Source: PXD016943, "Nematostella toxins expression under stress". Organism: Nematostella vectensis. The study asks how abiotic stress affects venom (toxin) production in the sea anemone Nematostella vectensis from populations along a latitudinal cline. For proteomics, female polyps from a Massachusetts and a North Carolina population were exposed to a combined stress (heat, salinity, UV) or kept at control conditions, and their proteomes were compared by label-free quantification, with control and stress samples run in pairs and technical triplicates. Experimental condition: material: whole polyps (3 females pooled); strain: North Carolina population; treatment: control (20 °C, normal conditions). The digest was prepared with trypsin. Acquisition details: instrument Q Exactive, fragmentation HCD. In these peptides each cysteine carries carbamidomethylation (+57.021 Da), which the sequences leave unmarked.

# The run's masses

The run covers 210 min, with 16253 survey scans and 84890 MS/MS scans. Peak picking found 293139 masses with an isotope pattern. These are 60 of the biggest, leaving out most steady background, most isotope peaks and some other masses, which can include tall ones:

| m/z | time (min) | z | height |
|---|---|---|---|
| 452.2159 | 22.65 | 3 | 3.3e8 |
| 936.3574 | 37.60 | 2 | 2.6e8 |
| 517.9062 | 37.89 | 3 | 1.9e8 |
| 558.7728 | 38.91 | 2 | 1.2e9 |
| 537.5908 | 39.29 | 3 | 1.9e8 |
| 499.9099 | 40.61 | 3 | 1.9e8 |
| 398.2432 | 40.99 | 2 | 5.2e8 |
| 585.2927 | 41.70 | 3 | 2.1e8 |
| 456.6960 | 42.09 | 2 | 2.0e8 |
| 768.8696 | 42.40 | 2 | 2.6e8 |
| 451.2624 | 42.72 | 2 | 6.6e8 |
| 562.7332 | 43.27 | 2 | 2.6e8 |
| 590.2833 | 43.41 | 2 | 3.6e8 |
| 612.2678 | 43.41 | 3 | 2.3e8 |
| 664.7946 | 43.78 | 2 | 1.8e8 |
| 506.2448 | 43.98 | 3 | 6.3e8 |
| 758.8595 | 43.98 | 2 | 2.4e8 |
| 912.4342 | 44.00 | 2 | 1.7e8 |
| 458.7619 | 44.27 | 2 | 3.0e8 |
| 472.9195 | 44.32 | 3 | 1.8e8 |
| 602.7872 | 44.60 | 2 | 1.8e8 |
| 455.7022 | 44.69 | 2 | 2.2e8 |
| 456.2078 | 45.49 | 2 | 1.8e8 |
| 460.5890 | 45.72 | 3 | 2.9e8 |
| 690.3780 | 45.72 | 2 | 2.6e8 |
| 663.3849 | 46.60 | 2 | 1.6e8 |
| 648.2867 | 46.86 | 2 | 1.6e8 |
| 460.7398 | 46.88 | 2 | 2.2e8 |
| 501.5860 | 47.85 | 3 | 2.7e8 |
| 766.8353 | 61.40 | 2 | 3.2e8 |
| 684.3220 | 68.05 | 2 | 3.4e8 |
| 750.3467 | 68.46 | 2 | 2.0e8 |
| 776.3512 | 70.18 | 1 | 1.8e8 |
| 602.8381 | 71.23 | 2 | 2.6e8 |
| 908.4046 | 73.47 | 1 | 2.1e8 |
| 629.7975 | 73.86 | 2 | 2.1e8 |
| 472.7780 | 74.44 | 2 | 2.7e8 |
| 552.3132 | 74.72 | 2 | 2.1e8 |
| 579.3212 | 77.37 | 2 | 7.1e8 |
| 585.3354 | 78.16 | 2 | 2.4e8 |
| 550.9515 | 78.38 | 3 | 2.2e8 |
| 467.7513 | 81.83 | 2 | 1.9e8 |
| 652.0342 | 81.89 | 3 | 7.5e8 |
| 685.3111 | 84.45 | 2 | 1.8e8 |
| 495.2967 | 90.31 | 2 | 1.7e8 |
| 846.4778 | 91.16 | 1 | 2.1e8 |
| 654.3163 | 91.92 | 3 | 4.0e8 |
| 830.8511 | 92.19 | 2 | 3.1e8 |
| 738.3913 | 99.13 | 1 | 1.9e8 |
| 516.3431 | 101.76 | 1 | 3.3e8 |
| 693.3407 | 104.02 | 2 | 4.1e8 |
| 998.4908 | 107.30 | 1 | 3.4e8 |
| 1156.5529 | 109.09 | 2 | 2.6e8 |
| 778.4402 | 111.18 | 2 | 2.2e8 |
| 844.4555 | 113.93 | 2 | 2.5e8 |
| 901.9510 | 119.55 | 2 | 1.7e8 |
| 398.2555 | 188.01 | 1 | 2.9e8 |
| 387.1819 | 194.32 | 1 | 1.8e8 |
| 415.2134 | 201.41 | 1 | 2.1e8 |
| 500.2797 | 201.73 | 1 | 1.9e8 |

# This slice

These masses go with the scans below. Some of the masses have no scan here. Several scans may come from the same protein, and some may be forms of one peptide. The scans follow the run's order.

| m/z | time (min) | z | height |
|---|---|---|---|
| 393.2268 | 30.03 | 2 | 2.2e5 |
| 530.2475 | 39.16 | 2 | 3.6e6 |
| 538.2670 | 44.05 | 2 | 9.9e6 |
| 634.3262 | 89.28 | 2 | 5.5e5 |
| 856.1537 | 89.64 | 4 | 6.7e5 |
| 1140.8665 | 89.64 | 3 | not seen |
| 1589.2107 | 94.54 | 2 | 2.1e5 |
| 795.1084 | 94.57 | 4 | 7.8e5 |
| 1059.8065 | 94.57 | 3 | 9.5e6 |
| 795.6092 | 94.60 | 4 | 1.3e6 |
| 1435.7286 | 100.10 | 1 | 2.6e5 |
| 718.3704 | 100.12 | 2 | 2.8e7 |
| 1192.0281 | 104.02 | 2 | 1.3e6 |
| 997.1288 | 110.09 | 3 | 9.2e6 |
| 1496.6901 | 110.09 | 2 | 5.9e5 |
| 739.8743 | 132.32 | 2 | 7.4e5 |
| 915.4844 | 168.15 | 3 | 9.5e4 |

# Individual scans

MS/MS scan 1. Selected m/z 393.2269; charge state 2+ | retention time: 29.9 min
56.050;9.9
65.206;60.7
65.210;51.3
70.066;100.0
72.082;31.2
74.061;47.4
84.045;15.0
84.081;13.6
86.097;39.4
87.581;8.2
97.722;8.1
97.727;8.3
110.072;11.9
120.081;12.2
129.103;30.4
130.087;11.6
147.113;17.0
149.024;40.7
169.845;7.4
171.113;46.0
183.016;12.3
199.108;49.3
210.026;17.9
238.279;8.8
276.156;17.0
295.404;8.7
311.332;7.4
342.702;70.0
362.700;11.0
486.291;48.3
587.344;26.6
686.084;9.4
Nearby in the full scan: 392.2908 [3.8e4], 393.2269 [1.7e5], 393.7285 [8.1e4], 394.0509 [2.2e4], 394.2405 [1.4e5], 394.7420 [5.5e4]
Peptide call: TPTPLEK
P(correct): 85%
Next best: none in contention
Source protein: NodB homology domain-containing protein (NEMVEDRAFT_v1g140878, A7T0W4)
Fragment matches:
70.066: imm(P)
74.061: a(1)
84.045: imm(E-H2O)
84.081: imm(K-NH3)
86.097: imm(L/I)
129.103: y(1)-H2O
130.087: y(1)-NH3
147.113: y(1)
171.113: a(2)
199.108: b(2)
276.156: y(2)
342.702: y(6)^2
486.291: y(4)
587.344: y(5)

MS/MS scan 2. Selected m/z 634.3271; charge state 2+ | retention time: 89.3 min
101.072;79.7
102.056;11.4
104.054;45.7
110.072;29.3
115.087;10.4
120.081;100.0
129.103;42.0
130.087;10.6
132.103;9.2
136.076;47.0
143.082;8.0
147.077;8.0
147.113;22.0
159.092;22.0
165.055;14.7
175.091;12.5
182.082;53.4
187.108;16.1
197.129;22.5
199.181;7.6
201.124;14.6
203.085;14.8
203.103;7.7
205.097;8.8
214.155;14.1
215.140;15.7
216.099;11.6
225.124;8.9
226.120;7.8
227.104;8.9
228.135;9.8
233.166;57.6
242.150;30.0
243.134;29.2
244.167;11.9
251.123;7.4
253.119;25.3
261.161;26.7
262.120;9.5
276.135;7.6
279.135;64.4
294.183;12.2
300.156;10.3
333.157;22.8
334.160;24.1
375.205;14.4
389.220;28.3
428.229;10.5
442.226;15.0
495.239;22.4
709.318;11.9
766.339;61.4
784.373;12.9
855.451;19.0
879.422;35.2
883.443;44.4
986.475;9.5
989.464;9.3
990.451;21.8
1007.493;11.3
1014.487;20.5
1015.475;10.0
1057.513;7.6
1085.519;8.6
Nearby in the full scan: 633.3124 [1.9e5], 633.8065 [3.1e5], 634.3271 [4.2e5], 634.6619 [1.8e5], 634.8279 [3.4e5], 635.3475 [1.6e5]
Peptide call: FLQIGGDNEFK
P(correct): 99%
Next best: none in contention
Source protein: NodB homology domain-containing protein (NEMVEDRAFT_v1g140878, A7T0W4)
Fragment matches:
101.072: imm(Q)
102.056: imm(E)
120.081: imm(F)
129.103: y(1)-H2O
130.087: y(1)-NH3
147.113: y(1)
228.135: internal IGG
233.166: a(2)
261.161: b(2)
294.183: y(2)
389.220: b(3)
495.239: y(9)-H2O^2
709.318: y(6)
766.339: y(7)
879.422: y(8)
989.464: y(9)-H2O
990.451: y(9)-NH3
1007.493: y(9)

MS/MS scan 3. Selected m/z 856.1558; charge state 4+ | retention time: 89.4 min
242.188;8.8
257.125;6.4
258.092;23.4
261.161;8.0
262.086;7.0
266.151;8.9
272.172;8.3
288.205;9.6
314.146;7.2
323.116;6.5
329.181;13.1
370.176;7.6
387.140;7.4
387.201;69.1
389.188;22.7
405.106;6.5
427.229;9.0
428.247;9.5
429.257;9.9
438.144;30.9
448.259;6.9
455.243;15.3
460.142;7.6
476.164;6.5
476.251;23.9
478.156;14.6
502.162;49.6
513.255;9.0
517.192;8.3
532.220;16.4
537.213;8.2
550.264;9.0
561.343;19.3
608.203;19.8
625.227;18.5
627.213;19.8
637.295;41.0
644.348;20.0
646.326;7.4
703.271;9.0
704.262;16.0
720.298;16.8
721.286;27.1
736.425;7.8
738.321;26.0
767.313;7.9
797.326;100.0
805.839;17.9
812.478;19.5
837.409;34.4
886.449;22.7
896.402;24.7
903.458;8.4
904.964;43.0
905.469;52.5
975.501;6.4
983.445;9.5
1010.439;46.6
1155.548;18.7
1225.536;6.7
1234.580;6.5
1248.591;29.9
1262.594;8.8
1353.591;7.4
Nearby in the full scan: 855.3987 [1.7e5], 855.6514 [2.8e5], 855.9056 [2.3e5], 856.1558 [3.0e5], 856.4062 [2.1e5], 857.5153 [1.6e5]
Peptide call: IKTFAPWQCDKPAPPAPCEDVNVCSYPDR isolated at M+3
P(correct): 90%
Next best: none in contention
Source protein: NodB homology domain-containing protein (NEMVEDRAFT_v1g140878, A7T0W4)
Fragment matches:
242.188: b(2)
266.151: internal PAP
272.172: b(5)-H2O^2
370.176: y(3)-NH3
387.201: y(3)
448.259: internal KTFA
502.162: internal PCED
532.220: internal QCDK
550.264: y(4)
561.343: b(5)
637.295: y(5)
797.326: y(6)
805.839: y(13)^2
896.402: y(7)
904.964: b(16)^2
905.469: b(16)^2+i
1010.439: y(8)
1155.548: b(20)^2
1353.591: y(11)

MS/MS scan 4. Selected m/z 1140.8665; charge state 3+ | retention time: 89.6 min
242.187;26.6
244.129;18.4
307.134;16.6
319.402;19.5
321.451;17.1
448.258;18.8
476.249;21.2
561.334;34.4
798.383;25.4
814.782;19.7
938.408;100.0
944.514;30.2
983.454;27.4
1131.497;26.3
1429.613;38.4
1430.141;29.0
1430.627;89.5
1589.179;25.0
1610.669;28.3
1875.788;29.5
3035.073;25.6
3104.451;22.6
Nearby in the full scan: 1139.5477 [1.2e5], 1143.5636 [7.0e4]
Peptide call: IKTFAPWQCDKPAPPAPCEDVNVCSYPDR isolated at M+2
P(correct): 60%
Next best: none in contention
Source protein: NodB homology domain-containing protein (NEMVEDRAFT_v1g140878, A7T0W4), if the peptide is right
Fragment matches:
242.187: b(2)
244.129: internal DK
561.334: b(5)
938.408: y(16)^2
1429.613: y(24)^2
1589.179: y(27)^2
1610.669: y(13)
1875.788: y(16)

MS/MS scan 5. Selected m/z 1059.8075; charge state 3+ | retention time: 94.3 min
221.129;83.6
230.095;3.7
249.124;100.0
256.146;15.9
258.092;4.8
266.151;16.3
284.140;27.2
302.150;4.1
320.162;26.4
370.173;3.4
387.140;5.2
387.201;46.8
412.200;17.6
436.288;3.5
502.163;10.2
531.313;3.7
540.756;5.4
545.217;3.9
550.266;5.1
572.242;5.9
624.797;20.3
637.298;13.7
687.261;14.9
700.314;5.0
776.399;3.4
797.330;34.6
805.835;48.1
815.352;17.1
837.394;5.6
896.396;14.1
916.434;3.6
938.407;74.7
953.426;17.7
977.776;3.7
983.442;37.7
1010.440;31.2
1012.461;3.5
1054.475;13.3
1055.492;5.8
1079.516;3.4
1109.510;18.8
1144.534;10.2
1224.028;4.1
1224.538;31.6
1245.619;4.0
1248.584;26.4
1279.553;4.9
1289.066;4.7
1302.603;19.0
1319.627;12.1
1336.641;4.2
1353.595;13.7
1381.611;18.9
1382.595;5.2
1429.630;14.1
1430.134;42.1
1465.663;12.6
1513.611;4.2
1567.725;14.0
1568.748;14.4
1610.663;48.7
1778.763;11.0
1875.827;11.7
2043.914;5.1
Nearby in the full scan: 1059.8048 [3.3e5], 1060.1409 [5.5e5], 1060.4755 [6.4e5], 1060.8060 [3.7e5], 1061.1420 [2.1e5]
Peptide call: TFAPWQCDKPAPPAPCEDVNVCSYPDR
P(correct): 99%
Next best: none in contention
Source protein: NodB homology domain-containing protein (NEMVEDRAFT_v1g140878, A7T0W4)
Fragment matches:
221.129: a(2)
230.095: internal PC-CO
249.124: b(2)
256.146: internal PW-CO
258.092: internal PC
266.151: internal PAP
284.140: internal PW
302.150: b(3)-H2O
320.162: b(3)
370.173: y(3)-NH3
387.201: y(3)
412.200: internal PWQ
502.163: internal PCED
550.266: y(4)
637.298: y(5)
687.261: internal PWQCD
797.330: y(6)
805.835: y(13)^2
815.352: internal PWQCDK
896.396: y(7)
938.407: y(16)^2
953.426: y(24)^3
1010.440: y(8)
1109.510: y(9)
1224.028: y(21)^2
1224.538: y(10)
1279.553: y(22)-NH3^2
1302.603: b(11)
1353.595: y(11)
1429.630: y(24)^2
1430.134: y(24)^2+i
1513.611: y(12)
1610.663: y(13)
1778.763: y(15)
1875.827: y(16)
2043.914: y(18)

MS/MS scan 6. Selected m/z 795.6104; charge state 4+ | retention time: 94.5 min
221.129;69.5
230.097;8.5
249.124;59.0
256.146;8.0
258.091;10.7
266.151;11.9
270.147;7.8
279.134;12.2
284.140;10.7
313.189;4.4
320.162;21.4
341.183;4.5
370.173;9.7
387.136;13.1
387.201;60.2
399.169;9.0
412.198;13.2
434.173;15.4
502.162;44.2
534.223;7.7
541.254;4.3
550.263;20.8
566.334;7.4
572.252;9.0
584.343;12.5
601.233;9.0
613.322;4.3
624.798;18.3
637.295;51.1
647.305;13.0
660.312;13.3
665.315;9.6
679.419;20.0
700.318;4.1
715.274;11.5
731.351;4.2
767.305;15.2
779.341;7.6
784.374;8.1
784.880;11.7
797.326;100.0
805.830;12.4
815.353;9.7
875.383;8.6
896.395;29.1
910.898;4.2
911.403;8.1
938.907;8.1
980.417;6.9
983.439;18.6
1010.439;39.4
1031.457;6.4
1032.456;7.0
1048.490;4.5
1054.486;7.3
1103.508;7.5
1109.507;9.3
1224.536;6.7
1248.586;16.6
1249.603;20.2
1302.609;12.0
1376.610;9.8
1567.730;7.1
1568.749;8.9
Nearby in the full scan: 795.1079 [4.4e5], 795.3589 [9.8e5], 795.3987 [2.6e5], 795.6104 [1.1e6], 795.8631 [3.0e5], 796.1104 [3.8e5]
Peptide call: TFAPWQCDKPAPPAPCEDVNVCSYPDR isolated at M+2
P(correct): 99%
Next best: none in contention
Source protein: NodB homology domain-containing protein (NEMVEDRAFT_v1g140878, A7T0W4)
Fragment matches:
221.129: a(2)
230.097: internal PC-CO
249.124: b(2)
256.146: internal PW-CO
258.091: internal PC
266.151: internal PAP
284.140: internal PW
313.189: internal VNV
320.162: b(3)
341.183: internal DKP
370.173: y(3)-NH3
387.136: internal PCE
387.201: y(3)
399.169: y(6)^2
412.198: internal PWQ
502.162: internal PCED
550.263: y(4)
601.233: internal PCEDV
637.295: y(5)
715.274: internal PCEDVN
731.351: b(6)
784.374: b(14)^2
784.880: b(14)^2+i
797.326: y(6)
805.830: y(13)^2
815.353: internal PWQCDK
896.395: y(7)
1010.439: y(8)
1109.507: y(9)
1224.536: y(10)
1302.609: b(11)
1567.730: b(14)

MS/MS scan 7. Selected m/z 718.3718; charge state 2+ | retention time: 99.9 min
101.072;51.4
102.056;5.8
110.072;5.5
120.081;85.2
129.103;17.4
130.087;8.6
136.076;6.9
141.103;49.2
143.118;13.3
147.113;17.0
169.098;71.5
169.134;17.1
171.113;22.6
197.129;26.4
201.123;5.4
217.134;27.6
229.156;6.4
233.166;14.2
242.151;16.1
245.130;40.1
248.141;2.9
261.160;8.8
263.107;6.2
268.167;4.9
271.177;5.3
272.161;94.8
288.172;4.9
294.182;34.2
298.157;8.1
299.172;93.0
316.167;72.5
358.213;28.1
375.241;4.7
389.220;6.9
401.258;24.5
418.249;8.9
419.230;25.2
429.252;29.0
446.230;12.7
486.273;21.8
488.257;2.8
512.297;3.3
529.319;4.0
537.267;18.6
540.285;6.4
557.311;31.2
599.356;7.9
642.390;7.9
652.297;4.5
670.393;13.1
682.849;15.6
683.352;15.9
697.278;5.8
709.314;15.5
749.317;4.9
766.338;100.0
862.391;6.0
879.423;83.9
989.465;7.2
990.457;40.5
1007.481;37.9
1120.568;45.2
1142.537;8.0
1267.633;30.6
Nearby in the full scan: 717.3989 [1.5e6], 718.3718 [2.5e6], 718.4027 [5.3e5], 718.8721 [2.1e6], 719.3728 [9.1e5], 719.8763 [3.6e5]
Compared with scan 2, this peptide measures about 168.09 Da heavier. The peaks in common include scan 2's y(1), y(2), y(6), y(7), y(8) and y(9). Shifted by that mass: scan 2's b(2) to 429.252 (b(4) here), b(3) to 557.311 (b(5) here).
Peptide call: APFLQIGGDNEFK
P(correct): 99%
Next best: none in contention
Source protein: NodB homology domain-containing protein (NEMVEDRAFT_v1g140878, A7T0W4)
Fragment matches:
101.072: imm(Q)
102.056: imm(E)
120.081: imm(F)
129.103: y(1)-H2O
130.087: y(1)-NH3
141.103: a(2)
143.118: internal IG-CO
147.113: y(1)
169.098: b(2)
171.113: internal IG
217.134: internal PF-CO
233.166: internal FL-CO
242.151: internal LQ
245.130: internal PF
261.160: internal FL
288.172: a(3)
294.182: y(2)
298.157: b(3)-H2O
299.172: internal QIG
316.167: b(3)
358.213: internal PFL
389.220: internal FLQ
401.258: a(4)
429.252: b(4)
486.273: internal PFLQ
537.267: y(4)
540.285: b(5)-NH3
557.311: b(5)
599.356: internal PFLQI
652.297: y(5)
670.393: b(6)
682.849: y(12)^2
683.352: y(12)^2+i
709.314: y(6)
749.317: y(7)-NH3
766.338: y(7)
862.391: y(8)-NH3
879.423: y(8)
989.465: y(9)-H2O
990.457: y(9)-NH3
1007.481: y(9)
1120.568: y(10)
1267.633: y(11)

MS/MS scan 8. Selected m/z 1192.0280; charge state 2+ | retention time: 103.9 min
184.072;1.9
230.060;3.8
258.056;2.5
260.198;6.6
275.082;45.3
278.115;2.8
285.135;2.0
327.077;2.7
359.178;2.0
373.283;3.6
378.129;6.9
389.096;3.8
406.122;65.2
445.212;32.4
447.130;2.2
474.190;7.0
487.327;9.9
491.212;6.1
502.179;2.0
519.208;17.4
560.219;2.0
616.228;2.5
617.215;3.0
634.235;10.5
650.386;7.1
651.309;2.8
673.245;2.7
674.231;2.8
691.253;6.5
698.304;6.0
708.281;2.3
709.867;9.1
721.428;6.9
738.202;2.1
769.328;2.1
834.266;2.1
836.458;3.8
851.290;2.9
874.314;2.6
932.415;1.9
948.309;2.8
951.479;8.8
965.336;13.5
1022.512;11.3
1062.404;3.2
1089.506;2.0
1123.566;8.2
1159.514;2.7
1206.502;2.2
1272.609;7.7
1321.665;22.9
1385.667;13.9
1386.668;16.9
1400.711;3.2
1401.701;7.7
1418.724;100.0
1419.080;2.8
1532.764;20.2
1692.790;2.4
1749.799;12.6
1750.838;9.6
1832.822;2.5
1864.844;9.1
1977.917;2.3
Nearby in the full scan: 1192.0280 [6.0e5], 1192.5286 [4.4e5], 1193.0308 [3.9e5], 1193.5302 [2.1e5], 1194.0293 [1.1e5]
Peptide call: CNMIDGCNPPTTADDAYNLIK
P(correct): 99%
Next best: none in contention
Source protein: NodB homology domain-containing protein (NEMVEDRAFT_v1g140878, A7T0W4)
Fragment matches:
258.056: b(2)-NH3
260.198: y(2)
275.082: b(2)
278.115: internal YN
359.178: internal NMI
373.283: y(3)
378.129: a(3)
389.096: b(3)-NH3
406.122: b(3)
447.130: internal DGCN
487.327: y(4)
491.212: a(4)
502.179: b(4)-NH3
519.208: b(4)
616.228: b(5)-H2O
617.215: b(5)-NH3
634.235: b(5)
650.386: y(5)
673.245: b(6)-H2O
674.231: b(6)-NH3
691.253: b(6)
709.867: y(13)^2
721.428: y(6)
834.266: b(7)-NH3
836.458: y(7)
851.290: b(7)
948.309: b(8)-NH3
951.479: y(8)
965.336: b(8)
1022.512: y(9)
1123.566: y(10)
1321.665: y(12)
1400.711: y(13)-H2O
1401.701: y(13)-NH3
1418.724: y(13)
1532.764: y(14)
1692.790: y(15)
1749.799: y(16)
1864.844: y(17)
1977.917: y(18)

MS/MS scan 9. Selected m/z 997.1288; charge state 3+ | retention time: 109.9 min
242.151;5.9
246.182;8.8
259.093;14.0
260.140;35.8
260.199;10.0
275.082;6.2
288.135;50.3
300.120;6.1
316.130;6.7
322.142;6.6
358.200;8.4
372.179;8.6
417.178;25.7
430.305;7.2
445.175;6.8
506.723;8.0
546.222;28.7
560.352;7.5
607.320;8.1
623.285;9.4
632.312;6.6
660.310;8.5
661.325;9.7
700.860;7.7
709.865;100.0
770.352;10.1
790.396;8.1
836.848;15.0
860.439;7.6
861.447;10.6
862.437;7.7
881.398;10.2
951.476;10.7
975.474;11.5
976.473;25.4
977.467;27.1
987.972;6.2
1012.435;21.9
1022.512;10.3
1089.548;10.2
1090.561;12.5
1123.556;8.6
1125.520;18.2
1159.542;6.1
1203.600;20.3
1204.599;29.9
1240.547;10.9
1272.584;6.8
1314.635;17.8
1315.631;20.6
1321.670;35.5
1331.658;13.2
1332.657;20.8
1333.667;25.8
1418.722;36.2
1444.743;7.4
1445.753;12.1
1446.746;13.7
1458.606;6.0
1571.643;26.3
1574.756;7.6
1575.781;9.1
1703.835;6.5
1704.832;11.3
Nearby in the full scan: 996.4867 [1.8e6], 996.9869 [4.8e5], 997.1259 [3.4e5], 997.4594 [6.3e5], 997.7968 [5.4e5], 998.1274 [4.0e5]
Relative to scan 8, this peptide measures about 606.32 Da heavier. Recurring here: that scan's y(2), y(8), y(9), y(10), y(12), y(13) and y(13)^2. Shifted by that mass: scan 8's b(2) to 881.398 (b(8) here), b(3) to 1012.435 (b(9) here), b(4) to 1125.520 (b(10) here), b(5) to 1240.547 (b(11) here), b(8) to 1571.643 (b(14) here).
Peptide call: GLHGELCNMIDGCNPPTTADDAYNLIK
P(correct): 90%
Next best: none in contention
Source protein: NodB homology domain-containing protein (NEMVEDRAFT_v1g140878, A7T0W4)
Fragment matches:
260.199: y(2)
417.178: internal MIDG
506.723: b(9)^2
607.320: b(6)
661.325: y(12)^2
700.860: y(13)-H2O^2
709.865: y(13)^2
881.398: b(8)
951.476: y(8)
1012.435: b(9)
1022.512: y(9)
1123.556: y(10)
1125.520: b(10)
1240.547: b(11)
1321.670: y(12)
1418.722: y(13)
1571.643: b(14)

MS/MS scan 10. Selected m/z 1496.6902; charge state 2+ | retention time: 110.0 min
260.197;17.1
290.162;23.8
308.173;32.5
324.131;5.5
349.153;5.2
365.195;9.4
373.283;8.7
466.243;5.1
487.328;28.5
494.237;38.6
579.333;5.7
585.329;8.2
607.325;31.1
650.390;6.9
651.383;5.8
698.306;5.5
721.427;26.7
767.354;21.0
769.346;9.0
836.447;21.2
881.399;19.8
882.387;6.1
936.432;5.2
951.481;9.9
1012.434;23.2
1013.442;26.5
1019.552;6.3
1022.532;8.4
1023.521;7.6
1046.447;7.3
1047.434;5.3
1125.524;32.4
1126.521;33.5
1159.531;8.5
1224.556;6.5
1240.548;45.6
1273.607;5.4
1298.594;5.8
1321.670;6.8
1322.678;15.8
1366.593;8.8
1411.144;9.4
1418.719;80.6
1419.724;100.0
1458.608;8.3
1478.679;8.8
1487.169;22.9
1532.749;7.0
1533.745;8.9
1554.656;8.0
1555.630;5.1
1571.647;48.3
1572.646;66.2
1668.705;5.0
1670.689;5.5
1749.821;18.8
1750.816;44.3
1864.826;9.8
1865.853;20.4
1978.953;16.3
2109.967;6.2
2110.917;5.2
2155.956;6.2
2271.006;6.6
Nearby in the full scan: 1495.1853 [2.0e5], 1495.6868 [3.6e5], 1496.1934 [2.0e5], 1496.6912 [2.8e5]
Peptide call: GLHGELCNMIDGCNPPTTADDAYNLIK isolated at M+3
P(correct): 80%
Next best: GLHGELCNMIDGCN(+0.98)PPTTADDAYNLIK isolated at M+2, 20%
Source protein: NodB homology domain-containing protein (NEMVEDRAFT_v1g140878, A7T0W4)
Fragment matches for the leading candidate:
260.197: y(2)
290.162: b(3)-H2O
308.173: b(3)
324.131: internal HGE
349.153: internal AYN
365.195: b(4)
373.283: y(3)
466.243: a(5)
487.328: y(4)
494.237: b(5)
607.325: b(6)
650.390: y(5)
721.427: y(6)
767.354: b(7)
836.447: y(7)
881.399: b(8)
951.481: y(8)
1012.434: b(9)
1013.442: b(9)+i
1022.532: y(9)
1125.524: b(10)
1126.521: b(10)+i
1240.548: b(11)
1321.670: y(12)
1322.678: y(12)+i
1418.719: y(13)
1419.724: y(13)+i
1532.749: y(14)
1533.745: y(14)+i
1571.647: b(14)
1572.646: b(14)+i
1668.705: b(15)
1749.821: y(16)
1750.816: y(16)+i
1864.826: y(17)

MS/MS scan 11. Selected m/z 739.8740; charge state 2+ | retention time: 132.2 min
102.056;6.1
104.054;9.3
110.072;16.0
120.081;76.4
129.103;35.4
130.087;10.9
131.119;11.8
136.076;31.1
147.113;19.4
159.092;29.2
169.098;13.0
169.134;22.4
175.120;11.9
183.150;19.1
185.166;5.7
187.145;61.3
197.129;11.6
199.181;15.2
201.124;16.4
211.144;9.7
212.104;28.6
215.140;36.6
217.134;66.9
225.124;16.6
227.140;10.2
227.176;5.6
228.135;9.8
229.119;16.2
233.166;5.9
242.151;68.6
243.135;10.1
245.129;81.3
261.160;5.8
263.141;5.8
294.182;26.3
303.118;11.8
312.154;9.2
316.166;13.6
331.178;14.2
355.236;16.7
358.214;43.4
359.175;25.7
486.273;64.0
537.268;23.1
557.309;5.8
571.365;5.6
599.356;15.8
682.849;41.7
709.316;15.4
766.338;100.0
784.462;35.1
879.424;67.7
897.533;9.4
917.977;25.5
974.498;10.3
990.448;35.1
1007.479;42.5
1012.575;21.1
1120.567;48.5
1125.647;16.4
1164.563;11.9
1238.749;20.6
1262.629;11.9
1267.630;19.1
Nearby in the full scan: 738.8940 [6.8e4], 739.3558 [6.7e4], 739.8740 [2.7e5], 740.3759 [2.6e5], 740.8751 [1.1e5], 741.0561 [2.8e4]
Compared with scan 7, this peptide measures about 43.00 Da heavier. Shared peaks include that scan's y(4), y(6), y(7), y(8), y(9), y(10), y(11) and y(12)^2. Shifted by that mass: scan 7's b(2) to 212.104, b(3) to 359.175.
Peptide call: (+43.01)-APFLQIGGDNEFK
P(correct): 80%
Next best: none in contention
Source protein: NodB homology domain-containing protein (NEMVEDRAFT_v1g140878, A7T0W4), if the peptide is right
Fragment matches:
102.056: imm(E)
120.081: imm(F)
129.103: y(1)-H2O
130.087: y(1)-NH3
147.113: y(1)
212.104: b(2)
228.135: internal IGG
294.182: y(2)
331.178: a(3)
355.236: internal LQI
358.214: internal PFL
359.175: b(3)
486.273: internal PFLQ
537.268: y(4)
599.356: internal PFLQI
682.849: y(12)^2
709.316: y(6)
766.338: y(7)
879.424: y(8)
990.448: y(9)-NH3
1007.479: y(9)
1120.567: y(10)
1267.630: y(11)

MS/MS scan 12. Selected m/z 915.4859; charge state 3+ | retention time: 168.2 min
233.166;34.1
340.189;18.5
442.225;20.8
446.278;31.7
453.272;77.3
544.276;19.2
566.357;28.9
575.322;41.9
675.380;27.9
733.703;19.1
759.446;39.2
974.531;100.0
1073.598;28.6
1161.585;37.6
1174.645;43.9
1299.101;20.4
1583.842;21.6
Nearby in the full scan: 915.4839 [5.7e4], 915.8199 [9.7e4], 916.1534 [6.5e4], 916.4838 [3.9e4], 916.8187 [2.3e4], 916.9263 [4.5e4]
Peptide call: FLTEALSQGDVYFVTVSQAIEWIK
P(correct): 90%
Next best: none in contention
Source protein: NodB homology domain-containing protein (NEMVEDRAFT_v1g140878, A7T0W4)
Fragment matches:
233.166: a(2)
446.278: y(3)
544.276: b(5)-H2O
575.322: y(4)
675.380: b(6)
759.446: y(6)
974.531: y(8)
1073.598: y(9)
1161.585: b(11)
1174.645: y(10)
1583.842: y(13)

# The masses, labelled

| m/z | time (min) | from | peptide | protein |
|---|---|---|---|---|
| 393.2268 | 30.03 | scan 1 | TPTPLEK | NodB homology domain-containing protein (A7T0W4) |
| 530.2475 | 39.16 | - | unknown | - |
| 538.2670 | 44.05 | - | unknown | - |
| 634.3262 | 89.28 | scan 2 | FLQIGGDNEFK | NodB homology domain-containing protein (A7T0W4) |
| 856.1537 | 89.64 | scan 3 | IKTFAPWQCDKPAPPAPCEDVNVCSYPDR isolated at M+3 | NodB homology domain-containing protein (A7T0W4) |
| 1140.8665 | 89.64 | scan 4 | IKTFAPWQCDKPAPPAPCEDVNVCSYPDR isolated at M+2 (uncertain) | NodB homology domain-containing protein (A7T0W4), if the peptide is right |
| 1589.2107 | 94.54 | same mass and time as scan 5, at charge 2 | TFAPWQCDKPAPPAPCEDVNVCSYPDR | NodB homology domain-containing protein (A7T0W4) |
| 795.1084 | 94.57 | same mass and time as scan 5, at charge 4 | TFAPWQCDKPAPPAPCEDVNVCSYPDR | NodB homology domain-containing protein (A7T0W4) |
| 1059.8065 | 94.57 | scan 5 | TFAPWQCDKPAPPAPCEDVNVCSYPDR | NodB homology domain-containing protein (A7T0W4) |
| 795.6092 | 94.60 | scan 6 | TFAPWQCDKPAPPAPCEDVNVCSYPDR isolated at M+2 | NodB homology domain-containing protein (A7T0W4) |
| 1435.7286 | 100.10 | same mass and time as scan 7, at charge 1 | APFLQIGGDNEFK | NodB homology domain-containing protein (A7T0W4) |
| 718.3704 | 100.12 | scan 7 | APFLQIGGDNEFK | NodB homology domain-containing protein (A7T0W4) |
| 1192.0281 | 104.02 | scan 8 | CNMIDGCNPPTTADDAYNLIK | NodB homology domain-containing protein (A7T0W4) |
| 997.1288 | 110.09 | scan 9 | GLHGELCNMIDGCNPPTTADDAYNLIK | NodB homology domain-containing protein (A7T0W4) |
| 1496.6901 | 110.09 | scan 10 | GLHGELCNMIDGCNPPTTADDAYNLIK isolated at M+3 (uncertain) | NodB homology domain-containing protein (A7T0W4) |
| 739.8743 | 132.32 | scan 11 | (+43.01)-APFLQIGGDNEFK (uncertain) | NodB homology domain-containing protein (A7T0W4), if the peptide is right |
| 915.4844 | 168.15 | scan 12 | FLTEALSQGDVYFVTVSQAIEWIK | NodB homology domain-containing protein (A7T0W4) |

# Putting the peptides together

- Scans 1, 2, 3, 5, 6, 7, 8, 9, 10 and 12: 8 peptides of NodB homology domain-containing protein (NEMVEDRAFT_v1g140878, A7T0W4). These scans cover residues 140-152, 210-236 and 272-331 of its 355 residues. Scans 4 and 11 may belong here too.